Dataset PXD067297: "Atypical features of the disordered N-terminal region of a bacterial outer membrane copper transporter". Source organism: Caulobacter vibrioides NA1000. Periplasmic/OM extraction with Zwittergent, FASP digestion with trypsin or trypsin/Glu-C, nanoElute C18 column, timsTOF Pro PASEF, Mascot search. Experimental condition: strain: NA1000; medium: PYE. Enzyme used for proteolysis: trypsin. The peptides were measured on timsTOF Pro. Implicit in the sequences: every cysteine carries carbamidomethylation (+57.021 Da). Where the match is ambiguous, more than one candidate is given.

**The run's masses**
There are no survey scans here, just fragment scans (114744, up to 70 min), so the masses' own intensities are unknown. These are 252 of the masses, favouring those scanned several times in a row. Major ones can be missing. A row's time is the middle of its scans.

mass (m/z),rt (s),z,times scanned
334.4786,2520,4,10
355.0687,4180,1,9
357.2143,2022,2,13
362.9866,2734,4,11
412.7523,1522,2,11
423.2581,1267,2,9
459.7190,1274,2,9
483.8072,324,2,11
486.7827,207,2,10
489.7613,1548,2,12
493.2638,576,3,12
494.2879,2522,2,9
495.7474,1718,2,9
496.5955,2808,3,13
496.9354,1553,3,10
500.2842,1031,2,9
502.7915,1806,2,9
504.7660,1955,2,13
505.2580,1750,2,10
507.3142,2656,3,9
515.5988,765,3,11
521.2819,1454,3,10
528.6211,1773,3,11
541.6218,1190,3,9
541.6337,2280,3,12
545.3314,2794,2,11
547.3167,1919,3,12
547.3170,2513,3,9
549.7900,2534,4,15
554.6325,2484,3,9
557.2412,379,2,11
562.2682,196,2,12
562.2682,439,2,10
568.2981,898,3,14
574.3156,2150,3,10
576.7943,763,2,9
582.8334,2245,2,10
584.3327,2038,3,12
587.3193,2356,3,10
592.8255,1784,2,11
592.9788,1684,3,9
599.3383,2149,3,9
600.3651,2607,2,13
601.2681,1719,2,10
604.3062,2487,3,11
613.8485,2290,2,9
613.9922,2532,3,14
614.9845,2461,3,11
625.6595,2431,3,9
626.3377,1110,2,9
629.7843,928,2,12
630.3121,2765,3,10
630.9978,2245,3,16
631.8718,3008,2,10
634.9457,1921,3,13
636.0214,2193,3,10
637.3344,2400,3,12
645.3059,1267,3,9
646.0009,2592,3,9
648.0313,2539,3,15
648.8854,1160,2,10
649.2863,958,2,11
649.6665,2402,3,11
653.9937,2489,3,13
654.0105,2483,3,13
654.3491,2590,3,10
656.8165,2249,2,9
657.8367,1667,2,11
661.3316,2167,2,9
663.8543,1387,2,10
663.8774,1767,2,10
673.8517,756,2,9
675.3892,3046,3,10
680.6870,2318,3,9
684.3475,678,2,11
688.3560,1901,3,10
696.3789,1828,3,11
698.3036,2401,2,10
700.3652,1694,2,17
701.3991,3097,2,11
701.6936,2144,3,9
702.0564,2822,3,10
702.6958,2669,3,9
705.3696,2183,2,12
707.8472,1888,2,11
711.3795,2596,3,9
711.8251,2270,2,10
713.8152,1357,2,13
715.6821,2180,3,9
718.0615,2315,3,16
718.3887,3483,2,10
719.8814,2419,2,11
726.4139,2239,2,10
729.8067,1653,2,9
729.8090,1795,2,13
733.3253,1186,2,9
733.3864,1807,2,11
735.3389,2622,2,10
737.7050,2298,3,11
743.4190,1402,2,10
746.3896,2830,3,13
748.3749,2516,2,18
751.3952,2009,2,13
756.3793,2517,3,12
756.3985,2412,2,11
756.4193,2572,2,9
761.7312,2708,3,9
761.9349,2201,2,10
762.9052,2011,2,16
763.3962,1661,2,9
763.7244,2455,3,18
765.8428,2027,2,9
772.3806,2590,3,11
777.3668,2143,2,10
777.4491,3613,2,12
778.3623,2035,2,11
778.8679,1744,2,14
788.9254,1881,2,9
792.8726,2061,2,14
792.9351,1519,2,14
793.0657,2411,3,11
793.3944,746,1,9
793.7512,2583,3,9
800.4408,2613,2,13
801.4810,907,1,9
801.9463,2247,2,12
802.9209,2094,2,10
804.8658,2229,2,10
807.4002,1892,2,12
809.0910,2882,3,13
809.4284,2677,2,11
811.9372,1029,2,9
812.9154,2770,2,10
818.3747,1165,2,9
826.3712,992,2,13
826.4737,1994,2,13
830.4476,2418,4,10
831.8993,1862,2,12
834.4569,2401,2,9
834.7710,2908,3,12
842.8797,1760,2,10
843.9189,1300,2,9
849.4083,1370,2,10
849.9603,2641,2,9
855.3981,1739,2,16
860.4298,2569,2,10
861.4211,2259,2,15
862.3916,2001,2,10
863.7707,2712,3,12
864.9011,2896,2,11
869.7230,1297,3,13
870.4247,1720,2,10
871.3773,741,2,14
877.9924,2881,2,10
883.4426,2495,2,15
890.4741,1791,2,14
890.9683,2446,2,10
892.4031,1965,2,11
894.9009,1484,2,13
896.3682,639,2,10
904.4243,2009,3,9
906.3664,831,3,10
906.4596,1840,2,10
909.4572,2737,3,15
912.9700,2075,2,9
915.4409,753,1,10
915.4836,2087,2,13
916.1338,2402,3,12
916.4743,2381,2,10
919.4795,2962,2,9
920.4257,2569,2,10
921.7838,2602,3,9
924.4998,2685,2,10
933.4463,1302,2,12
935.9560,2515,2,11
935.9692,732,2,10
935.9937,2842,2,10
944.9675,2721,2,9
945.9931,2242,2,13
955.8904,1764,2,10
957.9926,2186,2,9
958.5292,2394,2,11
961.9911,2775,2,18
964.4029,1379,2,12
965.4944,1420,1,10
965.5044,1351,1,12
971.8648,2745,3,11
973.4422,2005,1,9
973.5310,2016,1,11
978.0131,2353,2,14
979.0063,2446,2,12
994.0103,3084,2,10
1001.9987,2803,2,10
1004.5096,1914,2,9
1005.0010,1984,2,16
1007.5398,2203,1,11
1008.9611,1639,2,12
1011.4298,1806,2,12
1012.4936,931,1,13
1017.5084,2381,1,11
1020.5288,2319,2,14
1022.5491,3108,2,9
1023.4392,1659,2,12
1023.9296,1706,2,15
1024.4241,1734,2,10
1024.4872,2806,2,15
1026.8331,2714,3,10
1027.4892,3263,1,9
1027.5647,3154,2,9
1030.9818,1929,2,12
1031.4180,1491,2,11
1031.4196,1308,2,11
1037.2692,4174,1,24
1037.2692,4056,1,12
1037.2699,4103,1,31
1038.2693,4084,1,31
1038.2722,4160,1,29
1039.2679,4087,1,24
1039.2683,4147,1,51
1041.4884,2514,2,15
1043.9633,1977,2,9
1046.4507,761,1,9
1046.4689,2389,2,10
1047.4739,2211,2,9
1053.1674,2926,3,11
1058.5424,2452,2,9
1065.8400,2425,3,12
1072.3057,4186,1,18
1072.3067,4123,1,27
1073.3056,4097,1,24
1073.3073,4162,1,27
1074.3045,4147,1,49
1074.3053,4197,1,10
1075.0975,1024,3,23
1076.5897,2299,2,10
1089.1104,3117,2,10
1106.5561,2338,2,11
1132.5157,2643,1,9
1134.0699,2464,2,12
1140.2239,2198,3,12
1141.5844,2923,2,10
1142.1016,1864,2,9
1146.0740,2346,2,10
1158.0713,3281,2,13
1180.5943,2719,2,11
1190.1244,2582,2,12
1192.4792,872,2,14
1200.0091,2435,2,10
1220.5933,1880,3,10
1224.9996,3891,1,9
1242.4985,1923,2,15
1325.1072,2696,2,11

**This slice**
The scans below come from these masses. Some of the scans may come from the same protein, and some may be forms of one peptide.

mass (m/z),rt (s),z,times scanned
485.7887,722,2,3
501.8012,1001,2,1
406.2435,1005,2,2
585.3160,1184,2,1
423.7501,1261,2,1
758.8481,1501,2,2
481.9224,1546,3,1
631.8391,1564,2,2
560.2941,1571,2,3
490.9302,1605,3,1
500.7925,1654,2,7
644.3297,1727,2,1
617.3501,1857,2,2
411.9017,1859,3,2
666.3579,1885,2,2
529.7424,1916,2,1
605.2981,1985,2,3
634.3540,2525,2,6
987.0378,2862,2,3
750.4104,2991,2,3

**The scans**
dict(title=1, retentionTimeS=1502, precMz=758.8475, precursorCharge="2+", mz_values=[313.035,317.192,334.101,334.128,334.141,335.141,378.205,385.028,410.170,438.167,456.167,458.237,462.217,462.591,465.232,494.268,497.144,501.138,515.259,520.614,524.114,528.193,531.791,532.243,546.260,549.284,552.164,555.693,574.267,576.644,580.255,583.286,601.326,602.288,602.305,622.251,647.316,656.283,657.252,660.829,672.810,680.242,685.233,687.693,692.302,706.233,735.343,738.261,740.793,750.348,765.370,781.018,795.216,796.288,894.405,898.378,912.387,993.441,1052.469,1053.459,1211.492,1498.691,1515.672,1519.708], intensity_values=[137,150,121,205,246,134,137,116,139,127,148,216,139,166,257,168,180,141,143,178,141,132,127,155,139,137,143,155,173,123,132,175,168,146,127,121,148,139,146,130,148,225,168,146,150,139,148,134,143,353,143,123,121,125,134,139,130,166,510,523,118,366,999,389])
Peptide call: STYLGTEYSGPADR
Estimated confidence: 0.90
Peak annotations: b3-H2O at 334.141; y4 at 458.237; b4 at 465.232; y5 at 515.259; y11-H2O(2+) at 574.267; y11(2+) at 583.286; y6 at 602.288; p-NH3(2+) at 750.348; y8 at 894.405; y10 at 1052.469

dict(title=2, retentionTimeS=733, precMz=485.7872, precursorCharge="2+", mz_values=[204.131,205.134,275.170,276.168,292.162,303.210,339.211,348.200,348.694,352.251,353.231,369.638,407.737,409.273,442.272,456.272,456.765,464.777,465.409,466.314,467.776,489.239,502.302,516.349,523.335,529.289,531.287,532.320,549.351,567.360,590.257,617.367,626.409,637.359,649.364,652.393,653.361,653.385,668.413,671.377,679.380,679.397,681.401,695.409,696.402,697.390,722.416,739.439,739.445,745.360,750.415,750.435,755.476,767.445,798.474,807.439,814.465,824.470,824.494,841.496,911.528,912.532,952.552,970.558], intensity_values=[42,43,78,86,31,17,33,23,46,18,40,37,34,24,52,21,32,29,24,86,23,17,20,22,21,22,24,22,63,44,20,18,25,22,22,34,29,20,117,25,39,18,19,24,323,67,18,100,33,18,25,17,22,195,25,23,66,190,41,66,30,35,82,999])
Peptide call: RPVLTEAGK
Estimated confidence: 0.99
Peak annotations: y2 at 204.131; y3 at 275.170; b3 at 353.231; y8(2+) at 407.737; b4 at 466.314; b5-H2O at 549.351; b5 at 567.360; a6 at 668.413; b6-NH3 at 679.380; b6 at 696.402; a7 at 739.445; b7-NH3 at 750.415; b7 at 767.445; b8-NH3 at 807.439; y8 at 814.465; b8 at 824.470

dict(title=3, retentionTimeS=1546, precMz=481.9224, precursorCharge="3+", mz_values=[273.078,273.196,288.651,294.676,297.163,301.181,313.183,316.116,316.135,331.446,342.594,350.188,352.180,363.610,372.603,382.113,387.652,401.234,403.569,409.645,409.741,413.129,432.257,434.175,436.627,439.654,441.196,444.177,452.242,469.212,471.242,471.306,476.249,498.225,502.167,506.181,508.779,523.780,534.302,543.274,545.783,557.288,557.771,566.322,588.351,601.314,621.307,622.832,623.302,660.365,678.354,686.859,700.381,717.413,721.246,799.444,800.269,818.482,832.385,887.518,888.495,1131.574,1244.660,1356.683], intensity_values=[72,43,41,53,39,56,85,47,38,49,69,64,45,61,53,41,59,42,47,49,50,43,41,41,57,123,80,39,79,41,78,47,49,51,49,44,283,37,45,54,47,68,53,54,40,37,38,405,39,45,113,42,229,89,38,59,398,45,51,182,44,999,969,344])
Peptide call: AQIDEAVEGSLRR
Estimated confidence: 0.99
Peak annotations: b3 at 313.183; int DEA at 316.116; p-NH3(3+) at 476.249; y9(2+) at 508.779; y10-H2O(2+) at 557.288; y10-NH3(2+) at 557.771; y5 at 588.351; y11(2+) at 622.832; y12-NH3(2+) at 678.354; y12(2+) at 686.859; y6-NH3 at 700.381; y6 at 717.413; y7-NH3 at 799.444; y8 at 887.518; y10 at 1131.574; y11 at 1244.660

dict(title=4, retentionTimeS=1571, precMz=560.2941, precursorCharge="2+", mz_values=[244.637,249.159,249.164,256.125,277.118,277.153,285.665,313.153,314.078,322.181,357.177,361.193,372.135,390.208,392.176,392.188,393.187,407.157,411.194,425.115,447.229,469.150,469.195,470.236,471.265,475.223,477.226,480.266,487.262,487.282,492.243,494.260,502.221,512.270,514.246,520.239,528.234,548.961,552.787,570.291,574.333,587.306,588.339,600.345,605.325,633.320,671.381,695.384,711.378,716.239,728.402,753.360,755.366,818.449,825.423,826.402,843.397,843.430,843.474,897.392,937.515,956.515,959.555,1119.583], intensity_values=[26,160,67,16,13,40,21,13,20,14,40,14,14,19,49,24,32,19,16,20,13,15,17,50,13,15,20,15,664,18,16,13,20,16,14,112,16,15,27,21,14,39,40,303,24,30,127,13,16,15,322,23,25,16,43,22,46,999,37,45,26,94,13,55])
Peptide call: YLDGALPAGSR
Estimated confidence: 0.99
Peak annotations: a2 at 249.159; b2 at 277.153; int LDGA at 357.177; y4 at 390.208; b3 at 392.176; y5-NH3 at 470.236; y5 at 487.262; a5 at 492.243; b5-H2O at 502.221; b5 at 520.239; y6 at 600.345; a6 at 605.325; b6 at 633.320; y7 at 671.381; y8-NH3 at 711.378; y8 at 728.402; y9-H2O at 825.423; y9-NH3 at 826.402; y9 at 843.430; y10 at 956.515

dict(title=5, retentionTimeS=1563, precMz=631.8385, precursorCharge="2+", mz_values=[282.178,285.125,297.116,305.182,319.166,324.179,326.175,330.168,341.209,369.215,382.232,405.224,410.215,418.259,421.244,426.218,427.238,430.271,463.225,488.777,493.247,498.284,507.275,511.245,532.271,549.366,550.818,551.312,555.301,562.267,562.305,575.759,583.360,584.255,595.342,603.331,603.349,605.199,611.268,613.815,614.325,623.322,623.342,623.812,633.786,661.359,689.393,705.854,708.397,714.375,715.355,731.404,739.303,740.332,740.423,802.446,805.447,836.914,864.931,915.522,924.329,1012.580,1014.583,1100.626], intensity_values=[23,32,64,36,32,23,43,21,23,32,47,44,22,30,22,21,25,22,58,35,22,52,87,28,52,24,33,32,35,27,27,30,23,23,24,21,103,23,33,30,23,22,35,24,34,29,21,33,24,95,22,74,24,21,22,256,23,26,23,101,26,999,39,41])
Peptide call: YSPLAQGQLTGK
Estimated confidence: 0.99
Peak annotations: y3 at 305.182; int SPLA at 369.215; y4 at 418.259; y10-NH3(2+) at 498.284; b5 at 532.271; y6 at 603.349; p-NH3(2+) at 623.322; y7-NH3 at 714.375; y7 at 731.404; y8 at 802.446; y9 at 915.522; y10 at 1012.580

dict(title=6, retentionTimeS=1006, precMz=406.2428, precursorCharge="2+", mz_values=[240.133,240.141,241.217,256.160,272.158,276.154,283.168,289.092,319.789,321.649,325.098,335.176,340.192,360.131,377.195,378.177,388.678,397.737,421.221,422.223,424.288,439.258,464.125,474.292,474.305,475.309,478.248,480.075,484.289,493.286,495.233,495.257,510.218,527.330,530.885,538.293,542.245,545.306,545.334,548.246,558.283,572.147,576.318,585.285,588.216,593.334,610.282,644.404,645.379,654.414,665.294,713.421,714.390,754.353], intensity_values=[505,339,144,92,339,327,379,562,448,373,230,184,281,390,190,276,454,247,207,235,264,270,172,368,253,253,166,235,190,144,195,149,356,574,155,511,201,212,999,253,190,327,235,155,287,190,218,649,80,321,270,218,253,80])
Peptide call: no confident match

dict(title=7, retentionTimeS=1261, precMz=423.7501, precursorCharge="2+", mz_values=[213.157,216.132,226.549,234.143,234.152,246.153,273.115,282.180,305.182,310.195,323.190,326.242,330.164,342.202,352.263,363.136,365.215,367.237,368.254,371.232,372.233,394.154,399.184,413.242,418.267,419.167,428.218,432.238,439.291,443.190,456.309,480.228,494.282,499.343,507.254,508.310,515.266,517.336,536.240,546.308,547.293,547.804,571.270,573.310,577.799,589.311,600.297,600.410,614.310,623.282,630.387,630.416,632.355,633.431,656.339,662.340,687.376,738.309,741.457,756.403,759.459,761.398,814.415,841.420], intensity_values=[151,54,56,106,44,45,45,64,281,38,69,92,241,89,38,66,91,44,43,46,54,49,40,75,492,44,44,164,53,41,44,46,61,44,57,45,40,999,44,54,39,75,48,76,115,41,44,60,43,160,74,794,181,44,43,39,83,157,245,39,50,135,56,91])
Peptide call: SEIVLASK
Estimated confidence: 0.99
Peak annotations: int IV at 213.157; y2-H2O at 216.132; y2 at 234.143; y3 at 305.182; int IVL at 326.242; b3 at 330.164; int EIV at 342.202; y7-H2O(2+) at 371.232; y4 at 418.267; y5 at 517.336; y6 at 630.416; y7-H2O at 741.457; y7 at 759.459

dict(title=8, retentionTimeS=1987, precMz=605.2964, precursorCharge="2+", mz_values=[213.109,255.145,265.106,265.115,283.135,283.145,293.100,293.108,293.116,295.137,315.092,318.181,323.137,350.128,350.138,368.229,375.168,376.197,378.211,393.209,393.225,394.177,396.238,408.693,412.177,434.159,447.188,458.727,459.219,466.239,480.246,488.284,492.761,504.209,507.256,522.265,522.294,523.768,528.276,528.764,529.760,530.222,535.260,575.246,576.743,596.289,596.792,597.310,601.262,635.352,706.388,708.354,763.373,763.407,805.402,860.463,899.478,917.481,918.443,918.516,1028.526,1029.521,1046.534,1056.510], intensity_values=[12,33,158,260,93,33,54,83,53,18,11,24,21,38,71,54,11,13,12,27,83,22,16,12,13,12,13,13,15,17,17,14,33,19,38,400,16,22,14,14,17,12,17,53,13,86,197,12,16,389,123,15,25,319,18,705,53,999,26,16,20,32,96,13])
Peptide call: YEGPGAIEAFR
Estimated confidence: 0.50
Could also be: YEGPGALEAFR - 0.50
Peak annotations, taking the likeliest candidate: a2 at 265.115; b2 at 293.116; y5(2+) at 318.181; b3 at 350.138; y3-NH3 at 376.197; y3 at 393.225; b4 at 447.188; b5 at 504.209; y4 at 522.265; y10(2+) at 523.768; b6 at 575.246; p-H2O(2+) at 596.289; p-NH3(2+) at 596.792; y5 at 635.352; y6 at 706.388; y7 at 763.407; y8 at 860.463; y9-H2O at 899.478; y9 at 917.481; y10-H2O at 1028.526; y10 at 1046.534

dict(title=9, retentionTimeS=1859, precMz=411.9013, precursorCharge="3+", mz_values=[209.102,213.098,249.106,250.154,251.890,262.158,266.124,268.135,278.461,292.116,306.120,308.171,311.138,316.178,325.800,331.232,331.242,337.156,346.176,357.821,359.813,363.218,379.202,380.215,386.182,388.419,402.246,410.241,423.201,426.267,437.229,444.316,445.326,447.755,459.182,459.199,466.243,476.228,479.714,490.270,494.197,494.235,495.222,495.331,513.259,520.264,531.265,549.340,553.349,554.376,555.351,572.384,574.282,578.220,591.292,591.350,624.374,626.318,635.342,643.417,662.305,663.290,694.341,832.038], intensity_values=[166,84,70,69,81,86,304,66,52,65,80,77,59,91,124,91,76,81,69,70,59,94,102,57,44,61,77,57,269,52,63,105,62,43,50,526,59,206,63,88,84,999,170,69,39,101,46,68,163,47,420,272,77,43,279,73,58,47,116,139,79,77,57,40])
Peptide call: AHGLDPAQLALK
Estimated confidence: 0.99
Peak annotations: b2 at 209.102; b3 at 266.124; int HGL at 308.171; y3 at 331.232; b4 at 379.202; int PAQL at 410.241; int HGLD at 423.201; int QLAL at 426.267; y4 at 444.316; a5 at 466.243; b5-H2O at 476.228; b5 at 494.235; y5-NH3 at 555.351; y5 at 572.384; b6 at 591.292; y6 at 643.417

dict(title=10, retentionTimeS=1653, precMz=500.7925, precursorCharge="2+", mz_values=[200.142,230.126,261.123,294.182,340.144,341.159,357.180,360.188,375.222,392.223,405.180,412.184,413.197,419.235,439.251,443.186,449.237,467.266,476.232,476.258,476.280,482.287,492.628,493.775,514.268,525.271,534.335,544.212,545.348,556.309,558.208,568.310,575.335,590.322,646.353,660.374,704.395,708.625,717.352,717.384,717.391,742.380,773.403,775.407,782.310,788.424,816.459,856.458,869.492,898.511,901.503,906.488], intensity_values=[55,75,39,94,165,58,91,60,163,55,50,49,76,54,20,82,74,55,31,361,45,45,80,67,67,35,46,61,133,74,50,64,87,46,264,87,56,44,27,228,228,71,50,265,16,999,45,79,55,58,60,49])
Peptide call: VIAGDVASLR
Estimated confidence: 0.99
Peak annotations: int IAGD at 357.180; y5 at 545.348; y6 at 660.374; y7 at 717.391; y8 at 788.424; y9 at 901.503

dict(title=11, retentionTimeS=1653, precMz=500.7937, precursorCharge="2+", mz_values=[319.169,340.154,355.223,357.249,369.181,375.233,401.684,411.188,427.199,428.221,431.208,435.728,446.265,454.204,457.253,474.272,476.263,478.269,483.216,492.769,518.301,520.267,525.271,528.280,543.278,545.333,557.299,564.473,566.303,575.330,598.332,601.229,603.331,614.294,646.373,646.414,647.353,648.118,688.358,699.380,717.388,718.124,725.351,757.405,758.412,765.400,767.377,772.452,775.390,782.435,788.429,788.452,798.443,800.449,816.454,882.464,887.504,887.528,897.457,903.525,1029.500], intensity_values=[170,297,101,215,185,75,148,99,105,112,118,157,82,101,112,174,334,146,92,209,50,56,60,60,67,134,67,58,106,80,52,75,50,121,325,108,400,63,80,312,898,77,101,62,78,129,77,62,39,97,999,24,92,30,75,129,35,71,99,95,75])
Peptide call: VIAGDVASLR
Estimated confidence: 0.98
Peak annotations: y3 at 375.233; y4 at 446.265; y5 at 545.333; y7-H2O at 699.380; y7 at 717.388; y8 at 788.429

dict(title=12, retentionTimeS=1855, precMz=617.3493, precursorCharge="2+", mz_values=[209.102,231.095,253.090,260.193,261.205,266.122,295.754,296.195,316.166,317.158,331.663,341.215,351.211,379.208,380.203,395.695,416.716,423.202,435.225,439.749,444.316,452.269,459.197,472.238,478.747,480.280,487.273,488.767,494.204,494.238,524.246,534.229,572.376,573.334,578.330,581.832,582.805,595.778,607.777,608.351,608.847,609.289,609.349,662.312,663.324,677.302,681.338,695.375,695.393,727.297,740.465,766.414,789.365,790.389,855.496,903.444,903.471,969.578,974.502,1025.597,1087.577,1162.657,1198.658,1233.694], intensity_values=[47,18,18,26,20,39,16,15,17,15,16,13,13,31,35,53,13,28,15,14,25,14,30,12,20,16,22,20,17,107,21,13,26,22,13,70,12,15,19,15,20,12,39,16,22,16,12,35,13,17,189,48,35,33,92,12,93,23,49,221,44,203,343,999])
Same neutral mass as scan 9, at another charge and at about the same time. Shared peaks include that scan's b2, b3, b4, b5, y4 and y5.
Peptide call: AHGLDPAQLALK
Estimated confidence: 0.99
Peak annotations: b2 at 209.102; y2 at 260.193; b3 at 266.122; b7(2+) at 331.663; a4 at 351.211; b4 at 379.208; b8(2+) at 395.695; y4 at 444.316; b10-H2O(2+) at 478.747; b5 at 494.238; y5 at 572.376; y11(2+) at 581.832; p-H2O(2+) at 608.351; p-NH3(2+) at 608.847; y7 at 740.465; b8 at 790.389; y8 at 855.496; b9 at 903.471; b10 at 974.502; y10 at 1025.597; b11 at 1087.577; y11 at 1162.657; p at 1233.694

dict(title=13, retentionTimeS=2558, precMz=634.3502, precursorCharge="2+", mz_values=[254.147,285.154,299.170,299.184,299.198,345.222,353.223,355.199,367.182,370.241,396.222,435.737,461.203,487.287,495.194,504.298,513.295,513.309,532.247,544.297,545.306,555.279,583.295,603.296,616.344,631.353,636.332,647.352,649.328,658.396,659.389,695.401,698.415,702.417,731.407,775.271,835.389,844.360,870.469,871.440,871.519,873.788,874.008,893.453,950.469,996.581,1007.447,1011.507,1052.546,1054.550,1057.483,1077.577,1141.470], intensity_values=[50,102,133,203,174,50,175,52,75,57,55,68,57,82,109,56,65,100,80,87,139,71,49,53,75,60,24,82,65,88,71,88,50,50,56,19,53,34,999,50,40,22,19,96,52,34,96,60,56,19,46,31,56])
Peptide call: AGGLVPDIAEGLR
Estimated confidence: 0.80
Peak annotations: b4 at 299.170; y3 at 345.222; y8(2+) at 435.737; y5 at 545.306; y6 at 658.396; y8 at 870.469

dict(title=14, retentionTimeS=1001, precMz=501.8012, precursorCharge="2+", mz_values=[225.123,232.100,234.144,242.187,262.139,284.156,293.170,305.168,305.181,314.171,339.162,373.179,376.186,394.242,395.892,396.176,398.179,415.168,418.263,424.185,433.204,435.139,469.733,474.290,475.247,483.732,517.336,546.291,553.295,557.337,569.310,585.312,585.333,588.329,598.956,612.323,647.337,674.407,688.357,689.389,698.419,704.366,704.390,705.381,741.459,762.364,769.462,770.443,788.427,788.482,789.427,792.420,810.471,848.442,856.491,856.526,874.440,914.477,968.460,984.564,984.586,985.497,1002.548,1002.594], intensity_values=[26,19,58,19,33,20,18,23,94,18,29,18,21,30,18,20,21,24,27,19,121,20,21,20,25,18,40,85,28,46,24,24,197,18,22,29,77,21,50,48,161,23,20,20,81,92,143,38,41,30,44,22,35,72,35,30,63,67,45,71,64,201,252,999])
Against scan 7, this peptide measures about 156.10 Da heavier. Shared peaks include scan 7's y2, y3, y4 and y5.
Peptide call: RSEIVLASK
Estimated confidence: 0.99
Peak annotations: y2 at 234.144; b5(2+) at 293.170; y3 at 305.181; b3 at 373.179; y4 at 418.263; y5 at 517.336; a5 at 557.337; b5 at 585.333; b6 at 698.419; y7-H2O at 741.459; b7 at 769.462; b8 at 856.491; p at 1002.594

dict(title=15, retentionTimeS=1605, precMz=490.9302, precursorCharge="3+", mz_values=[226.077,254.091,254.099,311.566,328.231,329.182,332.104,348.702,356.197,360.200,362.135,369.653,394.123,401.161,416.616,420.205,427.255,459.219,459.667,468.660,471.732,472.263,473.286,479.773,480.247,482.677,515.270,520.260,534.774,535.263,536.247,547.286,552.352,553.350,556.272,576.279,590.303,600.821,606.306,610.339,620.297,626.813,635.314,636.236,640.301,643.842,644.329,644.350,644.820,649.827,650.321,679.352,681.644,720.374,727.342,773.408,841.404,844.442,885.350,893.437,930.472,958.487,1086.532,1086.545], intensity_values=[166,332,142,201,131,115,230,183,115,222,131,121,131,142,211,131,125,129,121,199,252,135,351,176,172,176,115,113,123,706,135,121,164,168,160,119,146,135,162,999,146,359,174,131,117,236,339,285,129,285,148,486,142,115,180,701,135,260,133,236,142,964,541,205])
Peptide call: IASIQNAYHLANR
Estimated confidence: 0.99
Peak annotations: int SIQ at 329.182; y3 at 360.200; y4 at 473.286; y9-NH3(2+) at 535.263; b10-H2O(2+) at 547.286; y5 at 610.339; y11-NH3(2+) at 635.314; y11(2+) at 643.842; y11(2+) 13C at 644.350; y12(2+) at 679.352; y6 at 773.408; y7 at 844.442; y8 at 958.487; y9 at 1086.545

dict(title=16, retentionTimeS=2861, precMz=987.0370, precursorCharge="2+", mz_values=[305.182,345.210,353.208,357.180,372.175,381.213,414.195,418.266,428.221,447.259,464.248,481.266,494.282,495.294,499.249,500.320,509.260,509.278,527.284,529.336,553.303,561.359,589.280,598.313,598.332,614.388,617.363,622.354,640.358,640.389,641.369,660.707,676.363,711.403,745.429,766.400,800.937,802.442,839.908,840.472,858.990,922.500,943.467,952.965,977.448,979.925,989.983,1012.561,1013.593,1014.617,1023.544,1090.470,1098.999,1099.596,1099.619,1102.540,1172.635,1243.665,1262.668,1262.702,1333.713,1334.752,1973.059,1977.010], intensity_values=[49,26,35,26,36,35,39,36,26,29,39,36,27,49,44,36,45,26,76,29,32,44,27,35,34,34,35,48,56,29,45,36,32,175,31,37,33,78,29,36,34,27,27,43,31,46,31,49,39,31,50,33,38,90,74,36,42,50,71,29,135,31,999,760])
Against scan 5, this peptide measures about 710.40 Da heavier. Recurring here: that scan's y3, y4, y8 and y10.
Peptide call: EQVGLLAYSPLAQGQLTGK
Estimated confidence: 0.99
Peak annotations: y3 at 305.182; b3 at 357.180; b4 at 414.195; y4 at 418.266; b5-H2O at 509.278; b5 at 527.284; b6-H2O at 622.354; b6 at 640.358; b7 at 711.403; y8 at 802.442; y18(2+) at 922.500; y10 at 1012.561; y11 at 1099.619; y12 at 1262.668; y13 at 1333.713; p at 1973.059

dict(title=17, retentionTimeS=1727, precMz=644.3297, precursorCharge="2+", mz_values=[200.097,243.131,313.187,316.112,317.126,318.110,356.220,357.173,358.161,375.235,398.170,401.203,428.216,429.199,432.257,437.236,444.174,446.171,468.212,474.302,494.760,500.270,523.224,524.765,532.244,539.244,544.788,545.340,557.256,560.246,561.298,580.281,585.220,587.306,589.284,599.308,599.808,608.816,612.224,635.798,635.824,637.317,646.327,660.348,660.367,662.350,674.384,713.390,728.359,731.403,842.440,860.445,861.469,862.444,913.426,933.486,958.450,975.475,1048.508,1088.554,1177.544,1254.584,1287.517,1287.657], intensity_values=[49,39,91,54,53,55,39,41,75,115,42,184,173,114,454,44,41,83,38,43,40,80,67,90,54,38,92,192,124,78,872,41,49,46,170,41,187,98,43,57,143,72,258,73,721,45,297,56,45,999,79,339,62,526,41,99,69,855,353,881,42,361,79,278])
Against scan 3, the neutral mass is about 156.10 Da lighter. Recurring here: scan 3's b3. Moved by the same mass, divided by the ion's charge: scan 3's y5 to 432.257 (y4 here), y8 to 731.403 (y7 here), y10 to 975.475 (y9 here), y11 to 1088.554 (y10 here), y11(2+) to 544.788 (y10(2+) here).
Peptide call: AQIDEAVEGSLR
Estimated confidence: 0.99
Peak annotations: b3 at 313.187; int DEA at 316.112; int IDE at 358.161; y3 at 375.235; b4 at 428.216; int IDEA at 429.199; y4 at 432.257; b5-H2O at 539.244; y10(2+) at 544.788; b5 at 557.256; y5 at 561.298; y11-H2O(2+) at 599.808; y11(2+) at 608.816; p-NH3(2+) at 635.824; y6 at 660.367; y7-H2O at 713.390; y7 at 731.403; y8-H2O at 842.440; y8 at 860.445; b9 at 913.426; y9-NH3 at 958.450; y9 at 975.475; y10 at 1088.554; p at 1287.657
Likely interfering peptide: LENAMGEAVISR [z=2] - b2 at 243.131; y4 at 474.302; y5 at 545.340; y6 at 674.384; y8 at 862.444; y9 at 933.486

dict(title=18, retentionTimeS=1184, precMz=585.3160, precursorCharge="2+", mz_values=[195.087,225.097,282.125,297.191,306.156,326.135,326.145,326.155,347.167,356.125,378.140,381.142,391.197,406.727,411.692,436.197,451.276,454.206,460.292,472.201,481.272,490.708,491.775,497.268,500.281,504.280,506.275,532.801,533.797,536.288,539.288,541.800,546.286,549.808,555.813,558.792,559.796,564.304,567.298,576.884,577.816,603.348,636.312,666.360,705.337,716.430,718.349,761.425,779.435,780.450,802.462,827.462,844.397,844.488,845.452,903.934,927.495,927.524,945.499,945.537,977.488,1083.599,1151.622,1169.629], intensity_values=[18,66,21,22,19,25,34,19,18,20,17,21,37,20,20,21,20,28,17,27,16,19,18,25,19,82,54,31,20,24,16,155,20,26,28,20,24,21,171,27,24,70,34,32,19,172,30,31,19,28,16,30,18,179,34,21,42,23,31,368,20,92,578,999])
Peptide call: SHTQLVLTDR
Estimated confidence: 0.99
Peak annotations: b2 at 225.097; b3 at 326.145; y3 at 391.197; b4-H2O at 436.197; b4 at 454.206; y4 at 504.280; y9-H2O(2+) at 532.801; y9(2+) at 541.800; b5 at 567.298; y5 at 603.348; b6 at 666.360; y6 at 716.430; b7-H2O at 761.425; b7 at 779.435; y7-NH3 at 827.462; y7 at 844.488; y8-H2O at 927.524; y8 at 945.537; b9-H2O at 977.488; p at 1169.629

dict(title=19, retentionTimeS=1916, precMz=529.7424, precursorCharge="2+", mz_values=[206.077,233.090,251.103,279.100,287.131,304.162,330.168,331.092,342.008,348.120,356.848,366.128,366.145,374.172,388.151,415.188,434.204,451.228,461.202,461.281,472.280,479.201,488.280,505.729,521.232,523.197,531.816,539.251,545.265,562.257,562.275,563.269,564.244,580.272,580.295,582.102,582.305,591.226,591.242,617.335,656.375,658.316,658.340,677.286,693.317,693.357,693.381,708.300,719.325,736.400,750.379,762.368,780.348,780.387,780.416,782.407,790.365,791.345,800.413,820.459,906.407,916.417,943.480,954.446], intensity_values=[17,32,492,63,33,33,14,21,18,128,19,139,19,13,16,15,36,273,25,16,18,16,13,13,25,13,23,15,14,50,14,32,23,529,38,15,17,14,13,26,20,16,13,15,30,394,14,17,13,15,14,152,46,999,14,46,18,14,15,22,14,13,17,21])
Peptide call: DYSLEFER
Estimated confidence: 0.99
Peak annotations: a2 at 251.103; b2 at 279.100; y2-NH3 at 287.131; y2 at 304.162; int SLE at 330.168; b3-H2O at 348.120; b3 at 366.128; y3-NH3 at 434.204; y3 at 451.228; b4-H2O at 461.202; p-NH3(2+) at 521.232; y4-H2O at 562.257; y4 at 580.272; y5 at 693.357; y6-H2O at 762.368; y6 at 780.387

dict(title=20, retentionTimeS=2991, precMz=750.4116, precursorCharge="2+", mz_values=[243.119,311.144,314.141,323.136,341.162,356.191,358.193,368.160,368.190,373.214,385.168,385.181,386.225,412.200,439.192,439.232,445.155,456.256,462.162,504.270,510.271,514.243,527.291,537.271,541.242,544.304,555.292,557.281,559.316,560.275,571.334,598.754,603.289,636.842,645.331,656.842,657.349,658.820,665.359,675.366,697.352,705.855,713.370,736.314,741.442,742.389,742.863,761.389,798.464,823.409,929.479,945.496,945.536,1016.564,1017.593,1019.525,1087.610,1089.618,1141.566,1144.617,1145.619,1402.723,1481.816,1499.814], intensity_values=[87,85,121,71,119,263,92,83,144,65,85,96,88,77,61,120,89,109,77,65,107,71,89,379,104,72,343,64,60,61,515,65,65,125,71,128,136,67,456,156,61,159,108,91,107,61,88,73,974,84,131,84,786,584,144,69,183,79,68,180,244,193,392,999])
Peptide call: VAGQGAAFGGLPWLR
Estimated confidence: 0.99
Peak annotations: b4 at 356.191; a7 at 527.291; b7-H2O at 537.271; y10(2+) at 544.304; b7 at 555.292; y4 at 571.334; y12(2+) at 636.842; y13-NH3(2+) at 656.842; y13-NH3(2+) 13C at 657.349; y13(2+) at 665.359; y6 at 741.442; y7 at 798.464; b11 at 929.479; y8 at 945.536; y9 at 1016.564; y10 at 1087.610; y11 at 1144.617; y11 13C at 1145.619; p at 1499.814

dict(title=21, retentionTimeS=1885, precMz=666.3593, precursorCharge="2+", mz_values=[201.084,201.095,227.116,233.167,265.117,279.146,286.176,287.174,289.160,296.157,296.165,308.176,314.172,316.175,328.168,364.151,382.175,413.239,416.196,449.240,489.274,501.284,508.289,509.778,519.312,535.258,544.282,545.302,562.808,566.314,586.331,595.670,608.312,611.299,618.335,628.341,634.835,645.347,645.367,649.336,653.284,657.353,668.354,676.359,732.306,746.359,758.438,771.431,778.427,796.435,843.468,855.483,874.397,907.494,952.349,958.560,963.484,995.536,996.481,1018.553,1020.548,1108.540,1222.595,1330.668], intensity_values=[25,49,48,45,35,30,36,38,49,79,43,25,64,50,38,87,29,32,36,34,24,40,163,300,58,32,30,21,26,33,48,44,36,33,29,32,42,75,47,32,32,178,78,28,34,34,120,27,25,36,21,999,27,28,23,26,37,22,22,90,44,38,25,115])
Peptide call: EAIYPLHAVYR
Estimated confidence: 0.99
Peak annotations: b2 at 201.084; a3 at 286.176; b3-H2O at 296.157; b3 at 314.172; y4 at 508.289; y8(2+) at 509.778; y9(2+) at 566.314; y5 at 645.347; p-H2O(2+) at 657.353; y6 at 758.438; y7 at 855.483; y8 at 1018.553

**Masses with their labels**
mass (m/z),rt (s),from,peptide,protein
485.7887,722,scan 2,RPVLTEAGK,LysR-family transcriptional regulator (A0A0H3C6M6)
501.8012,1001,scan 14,RSEIVLASK,Tas protein (A0A0H3CEA3)
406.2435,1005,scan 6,no label,-
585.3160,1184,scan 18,SHTQLVLTDR,LysR-family transcriptional regulator (A0A0H3C6M6)
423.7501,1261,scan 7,SEIVLASK,Tas protein (A0A0H3CEA3)
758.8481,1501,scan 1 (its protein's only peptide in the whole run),STYLGTEYSGPADR,Uncharacterized protein (A0A0H3C3Z5) (rests on one peptide)
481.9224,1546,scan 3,AQIDEAVEGSLRR,Tas protein (A0A0H3CEA3)
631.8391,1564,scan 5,YSPLAQGQLTGK,Tas protein (A0A0H3CEA3)
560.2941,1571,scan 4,YLDGALPAGSR,Tas protein (A0A0H3CEA3)
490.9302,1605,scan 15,IASIQNAYHLANR,Tas protein (A0A0H3CEA3)
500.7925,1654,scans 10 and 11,VIAGDVASLR,LysR-family transcriptional regulator (A0A0H3C6M6)
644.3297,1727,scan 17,AQIDEAVEGSLR,Tas protein (A0A0H3CEA3)
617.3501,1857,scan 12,AHGLDPAQLALK,Tas protein (A0A0H3CEA3)
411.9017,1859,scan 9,AHGLDPAQLALK,Tas protein (A0A0H3CEA3)
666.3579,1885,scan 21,EAIYPLHAVYR,LysR-family transcriptional regulator (A0A0H3C6M6)
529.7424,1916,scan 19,DYSLEFER,Tas protein (A0A0H3CEA3)
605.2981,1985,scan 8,YEGPGAIEAFR (I or L uncertain),Tas protein (A0A0H3CEA3)
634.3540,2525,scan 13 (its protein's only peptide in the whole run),AGGLVPDIAEGLR (uncertain),"NAD-dependent oxidoreductase (A0A0H3C8L5), if the peptide is right (rests on one peptide)"
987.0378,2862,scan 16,EQVGLLAYSPLAQGQLTGK,Tas protein (A0A0H3CEA3)
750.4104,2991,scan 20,VAGQGAAFGGLPWLR,Tas protein (A0A0H3CEA3)

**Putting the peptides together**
- Scans 2, 10, 11, 18 and 21: 4 peptides of LysR-family transcriptional regulator (CCNA_00832, A0A0H3C6M6). These scans cover residues 61-69, 77-86, 197-206 and 268-278 of its 299 residues.
- Scans 3, 4, 5, 7, 8, 9, 12, 14, 15, 16, 17, 19 and 20: 12 peptides of Tas protein (CCNA_03777, A0A0H3CEA3). These scans cover residues 79-102, 113-125, 153-160, 205-217, 230-259, 269-279 and 287-298 of its 350 residues.